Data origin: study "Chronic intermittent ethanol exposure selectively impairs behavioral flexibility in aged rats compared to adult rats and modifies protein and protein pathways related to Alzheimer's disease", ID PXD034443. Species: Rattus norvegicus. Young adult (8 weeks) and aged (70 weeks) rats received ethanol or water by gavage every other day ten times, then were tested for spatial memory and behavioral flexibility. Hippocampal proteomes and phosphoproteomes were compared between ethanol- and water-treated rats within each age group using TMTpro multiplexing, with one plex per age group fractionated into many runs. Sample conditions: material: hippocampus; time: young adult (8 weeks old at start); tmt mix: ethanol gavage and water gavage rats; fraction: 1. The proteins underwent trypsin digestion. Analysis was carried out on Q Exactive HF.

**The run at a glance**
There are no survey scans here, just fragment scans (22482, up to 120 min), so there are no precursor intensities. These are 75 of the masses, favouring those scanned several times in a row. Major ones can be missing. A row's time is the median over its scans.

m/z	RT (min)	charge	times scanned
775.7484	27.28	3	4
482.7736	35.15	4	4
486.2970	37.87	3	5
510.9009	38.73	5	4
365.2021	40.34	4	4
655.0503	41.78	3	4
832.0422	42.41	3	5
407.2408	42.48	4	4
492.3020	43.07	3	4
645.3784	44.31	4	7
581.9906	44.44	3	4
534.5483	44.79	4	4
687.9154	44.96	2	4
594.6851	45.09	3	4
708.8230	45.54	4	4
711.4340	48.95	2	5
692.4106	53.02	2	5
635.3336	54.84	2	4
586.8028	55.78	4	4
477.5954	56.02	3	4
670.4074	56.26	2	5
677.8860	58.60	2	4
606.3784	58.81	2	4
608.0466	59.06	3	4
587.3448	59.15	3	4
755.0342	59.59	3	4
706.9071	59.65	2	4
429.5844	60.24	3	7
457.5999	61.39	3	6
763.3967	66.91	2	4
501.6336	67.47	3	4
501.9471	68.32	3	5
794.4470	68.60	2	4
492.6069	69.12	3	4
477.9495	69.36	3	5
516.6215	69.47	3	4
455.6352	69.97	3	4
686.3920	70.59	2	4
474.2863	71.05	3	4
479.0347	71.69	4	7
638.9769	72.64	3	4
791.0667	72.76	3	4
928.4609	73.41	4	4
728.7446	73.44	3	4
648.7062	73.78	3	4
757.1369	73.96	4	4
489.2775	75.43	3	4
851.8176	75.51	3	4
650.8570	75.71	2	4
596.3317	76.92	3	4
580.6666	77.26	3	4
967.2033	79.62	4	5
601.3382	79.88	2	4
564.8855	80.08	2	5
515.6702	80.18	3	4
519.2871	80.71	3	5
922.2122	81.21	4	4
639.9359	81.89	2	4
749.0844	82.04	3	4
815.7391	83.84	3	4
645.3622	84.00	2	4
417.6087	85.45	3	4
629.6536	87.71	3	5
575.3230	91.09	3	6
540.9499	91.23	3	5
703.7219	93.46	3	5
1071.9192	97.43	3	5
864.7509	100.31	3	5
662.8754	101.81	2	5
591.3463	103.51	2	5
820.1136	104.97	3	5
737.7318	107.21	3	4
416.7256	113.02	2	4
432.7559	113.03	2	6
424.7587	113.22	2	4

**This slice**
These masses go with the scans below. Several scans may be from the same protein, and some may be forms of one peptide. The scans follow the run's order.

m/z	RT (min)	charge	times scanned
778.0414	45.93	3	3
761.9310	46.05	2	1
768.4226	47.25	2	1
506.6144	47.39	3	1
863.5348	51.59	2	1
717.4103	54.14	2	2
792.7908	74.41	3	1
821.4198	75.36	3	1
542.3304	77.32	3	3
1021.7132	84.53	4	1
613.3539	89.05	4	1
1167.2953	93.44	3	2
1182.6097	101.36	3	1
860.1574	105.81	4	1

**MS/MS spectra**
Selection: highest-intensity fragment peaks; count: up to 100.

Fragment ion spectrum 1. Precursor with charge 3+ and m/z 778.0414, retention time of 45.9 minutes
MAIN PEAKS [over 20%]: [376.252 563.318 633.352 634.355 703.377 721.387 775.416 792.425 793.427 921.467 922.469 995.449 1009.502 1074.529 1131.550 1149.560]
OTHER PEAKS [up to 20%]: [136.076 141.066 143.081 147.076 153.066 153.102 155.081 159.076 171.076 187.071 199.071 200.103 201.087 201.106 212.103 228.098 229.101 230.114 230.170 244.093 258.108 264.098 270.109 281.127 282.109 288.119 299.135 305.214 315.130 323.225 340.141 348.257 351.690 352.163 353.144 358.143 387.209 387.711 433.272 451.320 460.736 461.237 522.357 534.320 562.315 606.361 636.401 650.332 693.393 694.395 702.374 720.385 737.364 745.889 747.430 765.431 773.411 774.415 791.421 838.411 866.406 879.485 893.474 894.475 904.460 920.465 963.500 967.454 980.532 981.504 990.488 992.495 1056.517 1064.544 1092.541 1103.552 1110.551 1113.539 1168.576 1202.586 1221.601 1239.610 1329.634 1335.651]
Matched peaks:
mz,ion
451.320,y(1) +K[TMTpro]
522.357,y(2) +A
636.401,y(3) +N
879.485,y(5) +DQ
980.532,y(6) +T
650.332,b(3) +[TMTpro]-SEE
737.364,b(4) +S
866.406,b(5) +E
995.449,b(6) +E
747.430,y(4)-NH3
963.500,y(6)-NH3
1092.541,y(7)-NH3
838.411,a(5)
967.454,a(6)
305.214,cleaved tag
Best hit: [TMTpro]-SEESEEPMETDQNAK[TMTpro] (confidence 90%)

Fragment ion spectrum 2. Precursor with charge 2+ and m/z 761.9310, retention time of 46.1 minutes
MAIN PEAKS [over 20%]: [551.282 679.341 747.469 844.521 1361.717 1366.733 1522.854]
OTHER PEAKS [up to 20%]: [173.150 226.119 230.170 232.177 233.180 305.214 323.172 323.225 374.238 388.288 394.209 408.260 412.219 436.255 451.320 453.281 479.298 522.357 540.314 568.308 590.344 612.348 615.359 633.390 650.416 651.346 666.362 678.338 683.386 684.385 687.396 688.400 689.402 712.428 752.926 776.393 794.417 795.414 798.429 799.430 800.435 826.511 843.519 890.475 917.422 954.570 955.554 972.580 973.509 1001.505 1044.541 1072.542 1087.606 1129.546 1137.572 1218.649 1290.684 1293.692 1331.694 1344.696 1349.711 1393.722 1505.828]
Matched peaks:
mz,ion
451.320,y(1) +K[TMTpro]
522.357,y(2) +A
650.416,y(3) +Q
747.469,y(4) +P
374.238,y(4)^2
844.521,y(5) +P
972.580,y(6) +Q
1087.606,y(7) +D
436.255,b(1) +[TMTpro]-M
551.282,b(2) +D
679.341,b(3) +Q
776.393,b(4) +P
1001.505,b(6) +PQ
1072.542,b(7) +A
633.390,y(3)-NH3
955.554,y(6)-NH3
408.260,a(1)
651.346,a(3)
973.509,a(6)
1044.541,a(7)
752.926,parent-H2O^2
1522.854,parent
226.119,internal-QP
323.172,internal-QPP
394.209,internal-PPQA
305.214,cleaved tag
Best hit: [TMTpro]-MDQPPQAK[TMTpro] (confidence 99%)

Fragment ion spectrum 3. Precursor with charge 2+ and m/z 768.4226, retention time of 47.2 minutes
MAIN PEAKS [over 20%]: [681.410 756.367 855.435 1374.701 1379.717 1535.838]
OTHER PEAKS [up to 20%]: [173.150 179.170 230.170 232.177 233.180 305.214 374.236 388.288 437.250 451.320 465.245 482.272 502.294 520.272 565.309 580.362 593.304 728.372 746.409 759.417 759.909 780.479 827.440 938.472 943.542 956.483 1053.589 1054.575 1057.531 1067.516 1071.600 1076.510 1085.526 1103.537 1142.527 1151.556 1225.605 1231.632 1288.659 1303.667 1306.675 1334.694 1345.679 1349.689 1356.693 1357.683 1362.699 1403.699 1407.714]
Matched peaks:
mz,ion
451.320,y(1) +K[TMTpro]
580.362,y(2) +E
681.410,y(3) +T
780.479,y(4) +V
943.542,y(5) +Y
1071.600,y(6) +Q
465.245,b(1) +[TMTpro]-C[Carbamidomethyl]
593.304,b(2) +Q
756.367,b(3) +Y
855.435,b(4) +V
956.483,b(5) +T
1085.526,b(6) +E
1053.589,y(6)-H2O
1054.575,y(6)-NH3
938.472,b(5)-H2O
1067.516,b(6)-H2O
437.250,a(1)
565.309,a(2)
728.372,a(3)
827.440,a(4)
1057.531,a(6)
759.417,parent-H2O^2
759.909,parent-NH3^2
1535.838,parent
305.214,cleaved tag
Best hit: [TMTpro]-C[Carbamidomethyl]QYVTEK[TMTpro] (confidence 99%)

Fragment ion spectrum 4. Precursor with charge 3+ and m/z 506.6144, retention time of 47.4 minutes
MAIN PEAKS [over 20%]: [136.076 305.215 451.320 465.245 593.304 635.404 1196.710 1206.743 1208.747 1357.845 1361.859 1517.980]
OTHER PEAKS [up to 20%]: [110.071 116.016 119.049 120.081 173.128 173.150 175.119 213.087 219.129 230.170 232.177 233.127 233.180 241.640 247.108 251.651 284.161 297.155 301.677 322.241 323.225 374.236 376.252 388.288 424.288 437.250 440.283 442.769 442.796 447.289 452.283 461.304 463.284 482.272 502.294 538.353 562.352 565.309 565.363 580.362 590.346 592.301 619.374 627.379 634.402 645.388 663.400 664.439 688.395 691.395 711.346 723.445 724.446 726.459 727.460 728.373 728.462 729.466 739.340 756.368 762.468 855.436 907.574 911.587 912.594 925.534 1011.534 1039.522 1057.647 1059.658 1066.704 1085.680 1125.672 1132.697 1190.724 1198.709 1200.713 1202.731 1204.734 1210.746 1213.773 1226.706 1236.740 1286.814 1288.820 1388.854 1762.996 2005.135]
Compared with scan 3, the neutral mass is about 18.01 Da lighter. The peaks in common include scan 3's b(1), b(2), b(3), b(4), y(1) and y(2). Moved by the same mass: that scan's y(3) to 663.400, y(4) to 762.468, y(5) to 925.534.
Matched peaks:
mz,ion
451.320,y(1) +K[TMTpro]
580.362,y(2) +E
663.400,y(3) +T[Dehydrated]
762.468,y(4) +V
925.534,y(5) +Y
465.245,b(1) +[TMTpro]-C[Carbamidomethyl]
593.304,b(2) +Q
756.368,b(3) +Y
855.436,b(4) +V
562.352,y(2)-H2O
645.388,y(3)-H2O
739.340,b(3)-NH3
437.250,a(1)
565.309,a(2)
728.373,a(3)
136.076,imm. Y
305.215,cleaved tag
Best hit: [TMTpro]-C[Carbamidomethyl]QYVT[Dehydrated]EK[TMTpro] (confidence 85%)

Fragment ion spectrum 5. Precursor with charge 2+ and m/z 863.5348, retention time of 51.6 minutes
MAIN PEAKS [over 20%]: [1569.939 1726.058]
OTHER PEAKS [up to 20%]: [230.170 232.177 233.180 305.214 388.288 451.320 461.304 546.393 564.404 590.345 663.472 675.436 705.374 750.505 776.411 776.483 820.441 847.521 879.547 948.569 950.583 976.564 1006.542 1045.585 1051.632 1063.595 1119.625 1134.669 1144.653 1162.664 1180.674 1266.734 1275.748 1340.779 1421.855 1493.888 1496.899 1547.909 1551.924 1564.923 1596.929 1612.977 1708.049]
Matched peaks:
mz,ion
451.320,y(1) +K[TMTpro]
564.404,y(2) +L
663.472,y(3) +V
750.505,y(4) +S
879.547,y(5) +E
950.583,y(6) +A
1051.632,y(7) +T
1180.674,y(8) +E
1612.977,y(9) +K[TMTpro]
546.393,b(2) +LK[TMTpro]
675.436,b(3) +E
776.483,b(4) +T
847.521,b(5) +A
976.564,b(6) +E
1063.595,b(7) +S
1162.664,b(8) +V
1275.748,b(9) +L
1045.585,b(7)-H2O
1144.653,b(8)-H2O
948.569,a(6)
1134.669,a(8)
1726.058,parent
305.214,cleaved tag
Best hit: LK[TMTpro]ETAESVLK[TMTpro] (confidence 99%)

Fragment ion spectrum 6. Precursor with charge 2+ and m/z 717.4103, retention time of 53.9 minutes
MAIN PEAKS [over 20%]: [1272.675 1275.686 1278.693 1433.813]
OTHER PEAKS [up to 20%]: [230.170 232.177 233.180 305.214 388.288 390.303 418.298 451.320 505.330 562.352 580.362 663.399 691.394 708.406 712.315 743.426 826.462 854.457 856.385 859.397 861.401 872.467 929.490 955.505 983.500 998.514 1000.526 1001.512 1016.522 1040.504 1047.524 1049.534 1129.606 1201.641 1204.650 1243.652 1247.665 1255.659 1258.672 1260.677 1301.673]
Matched peaks:
mz,ion
451.320,y(1) +K[TMTpro]
580.362,y(2) +E
743.426,y(3) +Y
872.467,y(4) +E
929.490,y(5) +G
1016.522,y(6) +S
418.298,b(1) +[TMTpro]-L
505.330,b(2) +S
562.352,b(3) +G
691.394,b(4) +E
854.457,b(5) +Y
983.500,b(6) +E
998.514,y(6)-H2O
390.303,a(1)
663.399,a(4)
826.462,a(5)
955.505,a(6)
708.406,parent-H2O^2
1433.813,parent
305.214,cleaved tag
Best hit: [TMTpro]-LSGEYEK[TMTpro] (confidence 98%)

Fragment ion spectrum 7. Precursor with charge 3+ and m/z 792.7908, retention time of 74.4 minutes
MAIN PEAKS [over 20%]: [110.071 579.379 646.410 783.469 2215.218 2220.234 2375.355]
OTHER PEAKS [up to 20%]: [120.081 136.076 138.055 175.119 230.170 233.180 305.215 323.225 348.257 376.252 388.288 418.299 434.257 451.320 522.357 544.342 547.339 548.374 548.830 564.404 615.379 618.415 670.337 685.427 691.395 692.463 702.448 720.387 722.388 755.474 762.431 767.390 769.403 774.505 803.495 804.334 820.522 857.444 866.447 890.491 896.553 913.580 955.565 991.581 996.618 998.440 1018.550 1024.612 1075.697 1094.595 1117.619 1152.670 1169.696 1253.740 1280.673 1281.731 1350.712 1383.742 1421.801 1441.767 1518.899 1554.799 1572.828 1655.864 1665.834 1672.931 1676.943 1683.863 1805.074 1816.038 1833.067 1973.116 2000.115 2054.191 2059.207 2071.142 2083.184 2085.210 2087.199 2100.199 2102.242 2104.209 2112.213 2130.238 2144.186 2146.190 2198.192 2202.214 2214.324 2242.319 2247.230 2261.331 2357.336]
Matched peaks:
mz,ion
1421.801,y(13)
376.252,b(1) +[TMTpro]-A
544.342,b(3) +PA
615.379,b(4) +A
955.565,b(7) +PSR
1833.067,b(15)
2130.238,b(18) +PSL
1518.899,b(12)-NH3
1816.038,b(15)-NH3
2000.115,b(17)-NH3
2112.213,b(18)-H2O
348.257,a(1)
1805.074,a(15)
2102.242,a(18)
305.215,cleaved tag
Best hit: [TMTpro]-APAAPSRPTIIRPAEPSLLD (confidence 60%)

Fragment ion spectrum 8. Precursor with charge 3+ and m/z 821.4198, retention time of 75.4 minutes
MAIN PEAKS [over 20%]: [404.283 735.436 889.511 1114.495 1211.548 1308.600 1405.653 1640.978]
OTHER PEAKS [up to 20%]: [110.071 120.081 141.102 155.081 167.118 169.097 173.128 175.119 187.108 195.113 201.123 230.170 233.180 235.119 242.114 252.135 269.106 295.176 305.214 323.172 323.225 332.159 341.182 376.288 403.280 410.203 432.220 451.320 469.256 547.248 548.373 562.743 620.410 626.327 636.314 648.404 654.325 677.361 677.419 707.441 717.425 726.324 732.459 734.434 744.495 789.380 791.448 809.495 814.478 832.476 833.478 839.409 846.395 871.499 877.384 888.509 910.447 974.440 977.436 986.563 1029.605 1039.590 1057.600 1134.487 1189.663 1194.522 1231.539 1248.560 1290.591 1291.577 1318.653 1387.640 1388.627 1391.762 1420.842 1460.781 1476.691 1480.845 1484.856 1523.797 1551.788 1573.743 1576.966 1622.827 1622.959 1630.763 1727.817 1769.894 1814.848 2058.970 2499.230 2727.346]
Matched peaks:
mz,ion
175.119,y(1) +R
432.220,y(3) +QE
547.248,y(4) +D
789.380,y(6) +EL
846.395,y(7) +G
977.436,y(8) +M
1114.495,y(9) +H
1211.548,y(10) +P
1308.600,y(11) +P
1405.653,y(12) +P
1476.691,y(13) +A
1573.743,y(14) +P
1630.763,y(15) +G
1727.817,y(16) +P
1814.848,y(17) +S
2058.970,y(19) +PF
404.283,b(1) +[TMTpro]-V
648.404,b(3) +PF
735.436,b(4) +S
889.511,b(6) +PG
986.563,b(7) +P
1057.600,b(8) +A
1194.522,y(10)-NH3
1290.591,y(11)-H2O
1291.577,y(11)-NH3
1387.640,y(12)-H2O
1388.627,y(12)-NH3
717.425,b(4)-H2O
814.478,b(5)-H2O
871.499,b(6)-H2O
1039.590,b(8)-H2O
376.288,a(1)
620.410,a(3)
707.441,a(4)
1029.605,a(8)
141.102,internal-PA-CO
155.081,internal-PG
167.118,internal-PP-CO
169.097,internal-PA
195.113,internal-PP
235.119,internal-PH
242.114,internal-SPG
252.135,internal-PGP
269.106,internal-HM
323.172,internal-PGPA
332.159,internal-PFS
110.071,imm. H
120.081,imm. F
305.214,cleaved tag
Best hit: [TMTpro]-VPFSPGPAPPPHMGELDQER (confidence 99%)

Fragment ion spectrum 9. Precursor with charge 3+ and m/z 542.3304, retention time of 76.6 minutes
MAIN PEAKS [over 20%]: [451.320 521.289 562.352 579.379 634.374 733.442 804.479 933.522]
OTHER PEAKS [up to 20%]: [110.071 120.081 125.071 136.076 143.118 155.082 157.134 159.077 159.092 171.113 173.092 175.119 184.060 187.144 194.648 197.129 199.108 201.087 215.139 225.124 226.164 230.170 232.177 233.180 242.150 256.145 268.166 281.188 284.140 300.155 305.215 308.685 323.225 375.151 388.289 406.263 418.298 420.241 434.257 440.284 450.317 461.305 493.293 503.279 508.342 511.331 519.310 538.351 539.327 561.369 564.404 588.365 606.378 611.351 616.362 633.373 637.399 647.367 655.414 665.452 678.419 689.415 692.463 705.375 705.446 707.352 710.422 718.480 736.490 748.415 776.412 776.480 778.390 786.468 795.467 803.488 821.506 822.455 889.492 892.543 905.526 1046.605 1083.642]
Matched peaks:
mz,ion
451.320,y(1) +K[TMTpro]
226.164,y(1)^2
579.379,y(2) +Q
692.463,y(3) +I
821.506,y(4) +E
892.543,y(5) +A
434.257,b(1) +[TMTpro]-E
521.289,b(2) +S
634.374,b(3) +L
733.442,b(4) +V
804.479,b(5) +A
933.522,b(6) +E
1046.605,b(7) +I
561.369,y(2)-H2O
562.352,y(2)-NH3
803.488,y(4)-H2O
503.279,b(2)-H2O
616.362,b(3)-H2O
786.468,b(5)-H2O
406.263,a(1)
493.293,a(2)
606.378,a(3)
705.446,a(4)
776.480,a(5)
905.526,a(6)
143.118,internal-VA-CO
171.113,internal-VA
173.092,internal-AE-CO
201.087,internal-AE
242.150,internal-IQ
300.155,internal-VAE
305.215,cleaved tag
Best hit: [TMTpro]-ESLVAEIQK[TMTpro] (confidence 99%)

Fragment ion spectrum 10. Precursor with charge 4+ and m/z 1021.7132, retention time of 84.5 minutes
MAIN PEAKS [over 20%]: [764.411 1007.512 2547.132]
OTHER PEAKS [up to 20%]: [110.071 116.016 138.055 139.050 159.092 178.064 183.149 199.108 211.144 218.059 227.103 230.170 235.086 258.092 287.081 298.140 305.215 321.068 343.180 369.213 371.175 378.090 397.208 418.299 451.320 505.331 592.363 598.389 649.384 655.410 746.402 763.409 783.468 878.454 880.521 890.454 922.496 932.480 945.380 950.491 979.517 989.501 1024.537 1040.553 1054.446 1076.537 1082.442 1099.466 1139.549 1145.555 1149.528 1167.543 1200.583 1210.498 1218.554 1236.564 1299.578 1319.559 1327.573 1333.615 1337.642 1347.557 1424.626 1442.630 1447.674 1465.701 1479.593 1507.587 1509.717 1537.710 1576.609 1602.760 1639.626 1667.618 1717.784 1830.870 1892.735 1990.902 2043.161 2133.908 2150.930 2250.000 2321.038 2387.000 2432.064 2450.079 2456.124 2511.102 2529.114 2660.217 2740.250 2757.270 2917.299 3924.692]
Matched peaks:
mz,ion
451.320,y(1) +K[TMTpro]
598.389,y(2) +F
655.410,y(3) +G
783.468,y(4) +Q
880.521,y(5) +P
1040.553,y(6) +C[Carbamidomethyl]
1200.583,y(7) +C[Carbamidomethyl]
1337.642,y(8) +H
1465.701,y(9) +Q
1602.760,y(10) +H
1717.784,y(11) +D
1830.870,y(12) +L
1990.902,y(13) +C[Carbamidomethyl]
2150.930,y(14) +C[Carbamidomethyl]
2250.000,y(15) +V
2321.038,y(16) +A
2450.079,y(17) +E
2547.132,y(18) +P
2660.217,y(19) +I
2757.270,y(20) +P
2917.299,y(21) +C[Carbamidomethyl]
418.299,b(1) +[TMTpro]-L
505.331,b(2) +S
592.363,b(3) +S
649.384,b(4) +G
764.411,b(5) +D
950.491,b(6) +W
1007.512,b(7) +G
1167.543,b(8) +C[Carbamidomethyl]
1327.573,b(9) +C[Carbamidomethyl]
1424.626,b(10) +P
1537.710,b(11) +I
1442.630,b(22)^2
2133.908,y(14)-NH3
2432.064,y(17)-H2O
2529.114,y(18)-H2O
2740.250,y(20)-NH3
746.402,b(5)-H2O
932.480,b(6)-H2O
989.501,b(7)-H2O
1149.528,b(8)-H2O
922.496,a(6)
979.517,a(7)
1139.549,a(8)
1299.578,a(9)
1509.717,a(11)
183.149,internal-PI-CO
199.108,internal-PE-CO
211.144,internal-PI
218.059,internal-GC[Carbamidomethyl]
227.103,internal-PE
258.092,internal-C[Carbamidomethyl]P
298.140,internal-PEA
321.068,internal-C[Carbamidomethyl]C[Carbamidomethyl]
371.175,internal-C[Carbamidomethyl]PI
378.090,internal-GC[Carbamidomethyl]C[Carbamidomethyl]
397.208,internal-PEAV
110.071,imm. H
159.092,imm. W
305.215,cleaved tag
Best hit: [TMTpro]-LSSGDWGC[Carbamidomethyl]C[Carbamidomethyl]PIPEAVC[Carbamidomethyl]C[Carbamidomethyl]LDHQHC[Carbamidomethyl]C[Carbamidomethyl]PQGFK[TMTpro] (confidence 99%)

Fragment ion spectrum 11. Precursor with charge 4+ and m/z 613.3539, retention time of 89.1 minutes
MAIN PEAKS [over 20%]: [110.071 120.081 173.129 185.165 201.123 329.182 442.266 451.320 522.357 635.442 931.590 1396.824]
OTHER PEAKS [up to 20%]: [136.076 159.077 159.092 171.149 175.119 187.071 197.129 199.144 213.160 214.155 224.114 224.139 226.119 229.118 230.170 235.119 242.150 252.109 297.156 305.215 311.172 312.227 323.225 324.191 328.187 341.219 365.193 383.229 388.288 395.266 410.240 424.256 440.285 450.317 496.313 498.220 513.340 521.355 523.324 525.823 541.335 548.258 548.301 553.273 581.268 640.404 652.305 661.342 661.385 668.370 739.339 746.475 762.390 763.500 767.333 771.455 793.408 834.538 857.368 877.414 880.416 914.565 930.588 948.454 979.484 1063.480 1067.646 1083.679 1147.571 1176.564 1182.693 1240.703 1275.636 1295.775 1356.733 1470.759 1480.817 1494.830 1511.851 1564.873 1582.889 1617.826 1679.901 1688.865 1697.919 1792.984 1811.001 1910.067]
Matched peaks:
mz,ion
451.320,y(1) +K[TMTpro]
522.357,y(2) +A
635.442,y(3) +L
763.500,y(4) +Q
834.538,y(5) +A
931.590,y(6) +P
1182.693,y(8) +NH
1295.775,y(9) +I
1396.824,y(10) +T
1511.851,y(11) +D
1582.889,y(12) +A
1697.919,y(13) +D
1811.001,y(14) +L
1910.067,y(15) +V
201.123,b(2) +SL
329.182,b(3) +Q
442.266,b(4) +L
541.335,b(5) +V
640.404,b(6) +V
746.475,y(4)-NH3
914.565,y(6)-NH3
1494.830,y(11)-NH3
1564.873,y(12)-H2O
1679.901,y(13)-H2O
1792.984,y(14)-H2O
311.172,b(3)-H2O
424.256,b(4)-H2O
523.324,b(5)-H2O
173.129,a(2)
513.340,a(5)
159.077,internal-DA-CO
171.149,internal-VV-CO
185.165,internal-LV-CO
187.071,internal-DA
199.144,internal-VV
213.160,internal-LV
214.155,internal-LQ-CO
224.114,internal-NH-CO
229.118,internal-LD
235.119,internal-HP
242.150,internal-LQ
252.109,internal-NH
297.156,internal-PAQ
312.227,internal-LVV
328.187,internal-VLD
341.219,internal-QLV
365.193,internal-INH
410.240,internal-PAQL
440.285,internal-QLVV
110.071,imm. H
305.215,cleaved tag
Best hit: SLQLVVLDADTINHPAQLAK[TMTpro] (confidence 99%)

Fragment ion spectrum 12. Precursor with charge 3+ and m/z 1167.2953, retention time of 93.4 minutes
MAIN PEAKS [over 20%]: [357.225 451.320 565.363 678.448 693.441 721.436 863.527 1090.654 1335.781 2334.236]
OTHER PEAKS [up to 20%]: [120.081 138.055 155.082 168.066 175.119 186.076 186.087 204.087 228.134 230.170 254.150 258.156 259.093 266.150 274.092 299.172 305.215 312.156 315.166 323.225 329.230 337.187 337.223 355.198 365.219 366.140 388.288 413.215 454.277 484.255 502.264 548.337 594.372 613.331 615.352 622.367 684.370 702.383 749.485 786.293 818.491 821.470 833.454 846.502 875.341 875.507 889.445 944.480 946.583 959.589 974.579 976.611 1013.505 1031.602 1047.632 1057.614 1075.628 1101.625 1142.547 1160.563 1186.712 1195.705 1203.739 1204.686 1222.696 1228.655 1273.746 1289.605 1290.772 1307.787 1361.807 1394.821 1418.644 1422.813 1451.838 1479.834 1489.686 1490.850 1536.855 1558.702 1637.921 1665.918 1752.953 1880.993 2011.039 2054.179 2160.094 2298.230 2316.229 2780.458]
Matched peaks:
mz,ion
451.320,y(1) +K[TMTpro]
565.363,y(2) +N
678.448,y(3) +I
749.485,y(4) +A
863.527,y(5) +N
976.611,y(6) +L
1090.654,y(7) +N
1203.739,y(8) +I
1290.772,y(9) +S
1361.807,y(10) +A
1490.850,y(11) +E
258.156,b(2) +RT
357.225,b(3) +V
454.277,b(4) +P
622.367,b(6) +PA
721.436,b(7) +V
818.491,b(8) +P
875.507,b(9) +G
974.579,b(10) +V
1075.628,b(11) +T
1222.696,b(12) +F
1335.781,b(13) +L
1422.813,b(14) +S
1479.834,b(15) +G
1536.855,b(16) +G
1880.993,b(19) +QSE
548.337,y(2)-NH3
846.502,y(5)-NH3
959.589,y(6)-NH3
1186.712,y(8)-NH3
1273.746,y(9)-NH3
1057.614,b(11)-H2O
1204.686,b(12)-H2O
329.230,a(3)
594.372,a(6)
693.441,a(7)
946.583,a(10)
1047.632,a(11)
1307.787,a(13)
1394.821,a(14)
1451.838,a(15)
155.082,internal-PG
186.087,internal-GQ
228.134,internal-IN
254.150,internal-VPG
259.093,internal-EE
266.150,internal-PPA
299.172,internal-LNA
315.166,internal-SIN
355.198,internal-PGVT
365.219,internal-VPPA
413.215,internal-NLNA
502.264,internal-PGVTF
615.352,internal-PGVTFL
120.081,imm. F
305.215,cleaved tag
Best hit: RTVPPAVPGVTFLSGGQSEEEASINLNAINK[TMTpro] (confidence 99%)

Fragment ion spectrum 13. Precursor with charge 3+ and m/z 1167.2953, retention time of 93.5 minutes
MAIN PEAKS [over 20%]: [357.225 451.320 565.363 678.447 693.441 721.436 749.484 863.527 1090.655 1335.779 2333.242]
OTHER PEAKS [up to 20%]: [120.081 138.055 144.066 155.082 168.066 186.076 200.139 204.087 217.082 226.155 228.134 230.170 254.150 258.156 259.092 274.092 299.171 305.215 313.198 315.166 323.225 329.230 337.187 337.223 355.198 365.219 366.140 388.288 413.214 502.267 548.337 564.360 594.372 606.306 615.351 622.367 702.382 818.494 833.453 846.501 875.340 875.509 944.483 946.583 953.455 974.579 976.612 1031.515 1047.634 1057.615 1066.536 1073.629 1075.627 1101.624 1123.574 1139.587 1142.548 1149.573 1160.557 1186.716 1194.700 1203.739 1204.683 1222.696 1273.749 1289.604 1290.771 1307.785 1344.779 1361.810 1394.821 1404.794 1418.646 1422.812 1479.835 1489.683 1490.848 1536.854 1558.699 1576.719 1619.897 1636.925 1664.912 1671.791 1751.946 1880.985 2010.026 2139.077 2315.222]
Same precursor as scan 12 and at about the same time. Recurring here: scan 12's y(4), y(5), y(6), y(7), y(8), y(9), y(10) and y(11).
Matched peaks:
mz,ion
451.320,y(1) +K[TMTpro]
565.363,y(2) +N
678.447,y(3) +I
749.484,y(4) +A
863.527,y(5) +N
976.612,y(6) +L
1090.655,y(7) +N
1203.739,y(8) +I
1290.771,y(9) +S
1361.810,y(10) +A
1490.848,y(11) +E
1619.897,y(12) +E
1139.587,y(19)^2
258.156,b(2) +RT
357.225,b(3) +V
622.367,b(6) +PPA
721.436,b(7) +V
818.494,b(8) +P
875.509,b(9) +G
974.579,b(10) +V
1075.627,b(11) +T
1222.696,b(12) +F
1335.779,b(13) +L
1422.812,b(14) +S
1479.835,b(15) +G
1536.854,b(16) +G
1664.912,b(17) +Q
1751.946,b(18) +S
1880.985,b(19) +E
2010.026,b(20) +E
2139.077,b(21) +E
548.337,y(2)-NH3
846.501,y(5)-NH3
1073.629,y(7)-NH3
1186.716,y(8)-NH3
1273.749,y(9)-NH3
1344.779,y(10)-NH3
1057.615,b(11)-H2O
1204.683,b(12)-H2O
1404.794,b(14)-H2O
329.230,a(3)
594.372,a(6)
693.441,a(7)
946.583,a(10)
1047.634,a(11)
1194.700,a(12)
1307.785,a(13)
1394.821,a(14)
1636.925,a(17)
155.082,internal-PG
200.139,internal-IN-CO
217.082,internal-SE
228.134,internal-IN
254.150,internal-VPG
259.092,internal-EE
299.171,internal-LNA
315.166,internal-SIN
355.198,internal-PGVT
365.219,internal-VPPA
413.214,internal-NLNA
502.267,internal-PGVTF
615.351,internal-PGVTFL
120.081,imm. F
305.215,cleaved tag
Best hit: RTVPPAVPGVTFLSGGQSEEEASINLNAINK[TMTpro] (confidence 99%)

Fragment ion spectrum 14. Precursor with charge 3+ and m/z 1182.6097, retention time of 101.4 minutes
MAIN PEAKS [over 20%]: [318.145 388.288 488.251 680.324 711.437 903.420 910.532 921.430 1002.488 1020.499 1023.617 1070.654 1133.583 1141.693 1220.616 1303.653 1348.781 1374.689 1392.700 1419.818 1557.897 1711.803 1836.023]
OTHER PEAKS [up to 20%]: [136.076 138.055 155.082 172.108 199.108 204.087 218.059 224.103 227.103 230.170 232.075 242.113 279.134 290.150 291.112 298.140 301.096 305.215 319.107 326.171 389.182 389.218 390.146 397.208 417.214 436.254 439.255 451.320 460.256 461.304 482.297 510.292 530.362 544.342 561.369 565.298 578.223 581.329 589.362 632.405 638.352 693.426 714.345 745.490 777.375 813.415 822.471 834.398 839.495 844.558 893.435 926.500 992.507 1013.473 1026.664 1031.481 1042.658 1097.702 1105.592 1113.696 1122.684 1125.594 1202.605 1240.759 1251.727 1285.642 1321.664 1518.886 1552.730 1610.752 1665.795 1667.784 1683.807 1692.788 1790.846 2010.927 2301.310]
Matched peaks:
mz,ion
279.134,y(2) +PY
711.437,y(3) +K[TMTpro]
839.495,y(4) +Q
910.532,y(5) +A
1023.617,y(6) +L
1122.684,y(7) +V
1251.727,y(8) +E
1348.781,y(9) +P
1419.818,y(10) +A
1518.886,y(11) +V
1836.023,y(14) +PGY
436.254,b(1) +[TMTpro]-M
565.298,b(2) +E
680.324,b(3) +D
777.375,b(4) +P
834.398,b(5) +G
921.430,b(6) +S
1020.499,b(7) +V
1133.583,b(8) +L
1220.616,b(9) +S
1321.664,b(10) +T
1392.700,b(11) +A
1552.730,b(12) +C[Carbamidomethyl]
693.426,y(3)-H2O
822.471,y(4)-NH3
903.420,b(6)-H2O
1002.488,b(7)-H2O
1202.605,b(9)-H2O
1303.653,b(10)-H2O
1374.689,b(11)-H2O
1692.788,b(14)-H2O
893.435,a(6)
992.507,a(7)
1105.592,a(8)
155.082,internal-PG
199.108,internal-TP
218.059,internal-C[Carbamidomethyl]G
224.103,internal-PGS-H2O
227.103,internal-PE
232.075,internal-AC[Carbamidomethyl]
242.113,internal-PGS
298.140,internal-APE
301.096,internal-C[Carbamidomethyl]GT-H2O
318.145,internal-PGY
319.107,internal-C[Carbamidomethyl]GT
326.171,internal-PEV
390.146,internal-TAC[Carbamidomethyl]G
397.208,internal-VAPE
417.214,internal-PGYV
439.255,internal-PEVL
488.251,internal-PGYVA
510.292,internal-PEVLA
530.362,internal-K[TMTpro]P
561.369,internal-QK[TMTpro]
632.405,internal-AQK[TMTpro]
638.352,internal-PEVLAQ
745.490,internal-LAQK[TMTpro]
136.076,imm. Y
305.215,cleaved tag
Best hit: [TMTpro]-MEDPGSVLSTAC[Carbamidomethyl]GTPGYVAPEVLAQK[TMTpro]PY (confidence 99%)

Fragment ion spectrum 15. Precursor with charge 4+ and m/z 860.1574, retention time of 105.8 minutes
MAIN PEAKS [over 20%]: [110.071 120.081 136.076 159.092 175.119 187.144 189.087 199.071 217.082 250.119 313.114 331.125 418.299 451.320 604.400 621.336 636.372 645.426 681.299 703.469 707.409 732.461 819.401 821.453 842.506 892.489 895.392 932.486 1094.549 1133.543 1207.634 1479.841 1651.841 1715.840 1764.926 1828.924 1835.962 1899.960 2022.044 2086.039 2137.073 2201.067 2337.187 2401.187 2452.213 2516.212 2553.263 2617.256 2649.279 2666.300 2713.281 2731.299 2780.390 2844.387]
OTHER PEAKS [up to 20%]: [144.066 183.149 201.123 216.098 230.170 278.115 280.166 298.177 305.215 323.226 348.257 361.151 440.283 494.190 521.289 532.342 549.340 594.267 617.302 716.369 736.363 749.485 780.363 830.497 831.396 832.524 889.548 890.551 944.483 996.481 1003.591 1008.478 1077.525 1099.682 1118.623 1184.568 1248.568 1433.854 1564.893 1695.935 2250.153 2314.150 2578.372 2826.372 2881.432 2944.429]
Matched peaks:
mz,ion
175.119,y(1) +R
594.267,y(5)
681.299,y(6) +S
780.363,y(7) +V
895.392,y(8) +D
1008.478,y(9) +I
418.299,b(1) +[TMTpro]-L
549.340,b(2) +M
636.372,b(3) +S
707.409,b(4) +A
821.453,b(5) +N
892.489,b(6) +A
1094.549,b(8) +SD
1207.634,b(9) +L
2201.067,b(17)
617.302,y(6)-CH4SO
716.369,y(7)-CH4SO
831.396,y(8)-CH4SO
944.483,y(9)-CH4SO
1077.525,b(8)-NH3
2137.073,b(17)-CH4SO
280.166,internal-PLS-H2O
298.177,internal-PLS
120.081,imm. F
305.215,cleaved tag
Best hit: [TMTpro]-LMSANASDLPLSIEC[Carbamidomethyl]FM[Oxidation]NDIDVSGTM[Oxidation]NR (confidence 99%)

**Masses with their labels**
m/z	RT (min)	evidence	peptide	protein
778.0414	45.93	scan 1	[TMTpro]-SEESEEPMETDQNAK[TMTpro]	Hspa4
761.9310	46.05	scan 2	[TMTpro]-MDQPPQAK[TMTpro]	Hspa4
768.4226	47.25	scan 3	[TMTpro]-C[Carbamidomethyl]QYVTEK[TMTpro]	Aldoa
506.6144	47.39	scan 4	[TMTpro]-C[Carbamidomethyl]QYVT[Dehydrated]EK[TMTpro]	Aldoa
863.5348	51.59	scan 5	LK[TMTpro]ETAESVLK[TMTpro]	Hspa4
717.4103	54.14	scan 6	[TMTpro]-LSGEYEK[TMTpro]	Hspa4
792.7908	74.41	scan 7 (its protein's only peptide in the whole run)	[TMTpro]-APAAPSRPTIIRPAEPSLLD (uncertain)	Dnm2, if the peptide is right (rests on one peptide)
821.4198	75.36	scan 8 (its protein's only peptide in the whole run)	[TMTpro]-VPFSPGPAPPPHMGELDQER	Gigyf2 (rests on one peptide)
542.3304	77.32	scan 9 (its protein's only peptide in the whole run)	[TMTpro]-ESLVAEIQK[TMTpro]	Hars2 (rests on one peptide)
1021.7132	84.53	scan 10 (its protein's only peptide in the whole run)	[TMTpro]-LSSGDWGC[Carbamidomethyl]C[Carbamidomethyl]PIPEAVC[Carbamidomethyl]C[Carbamidomethyl]LDHQHC[Carbamidomethyl]C[Carbamidomethyl]PQGFK[TMTpro]	Grn (rests on one peptide)
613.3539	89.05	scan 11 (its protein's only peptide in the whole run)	SLQLVVLDADTINHPAQLAK[TMTpro]	Cacnb3 (rests on one peptide)
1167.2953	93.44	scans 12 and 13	RTVPPAVPGVTFLSGGQSEEEASINLNAINK[TMTpro]	Aldoa
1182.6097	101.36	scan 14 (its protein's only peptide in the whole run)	[TMTpro]-MEDPGSVLSTAC[Carbamidomethyl]GTPGYVAPEVLAQK[TMTpro]PY	Camk1 (rests on one peptide)
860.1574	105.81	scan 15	[TMTpro]-LMSANASDLPLSIEC[Carbamidomethyl]FM[Oxidation]NDIDVSGTM[Oxidation]NR	Hspa4

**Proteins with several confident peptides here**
- Scans 1, 2, 5, 6 and 15: 5 peptides of Heat shock 70 kDa protein 4 (Hspa4, O88600). These scans cover residues 125-134, 276-303, 503-517, 561-568 and 632-638 of its 840 residues.
- Scans 3, 4, 12 and 13: 2 peptides of Fructose-bisphosphate aldolase A (Aldoa, P05065). These scans cover residues 202-208 and 259-289 of its 364 residues.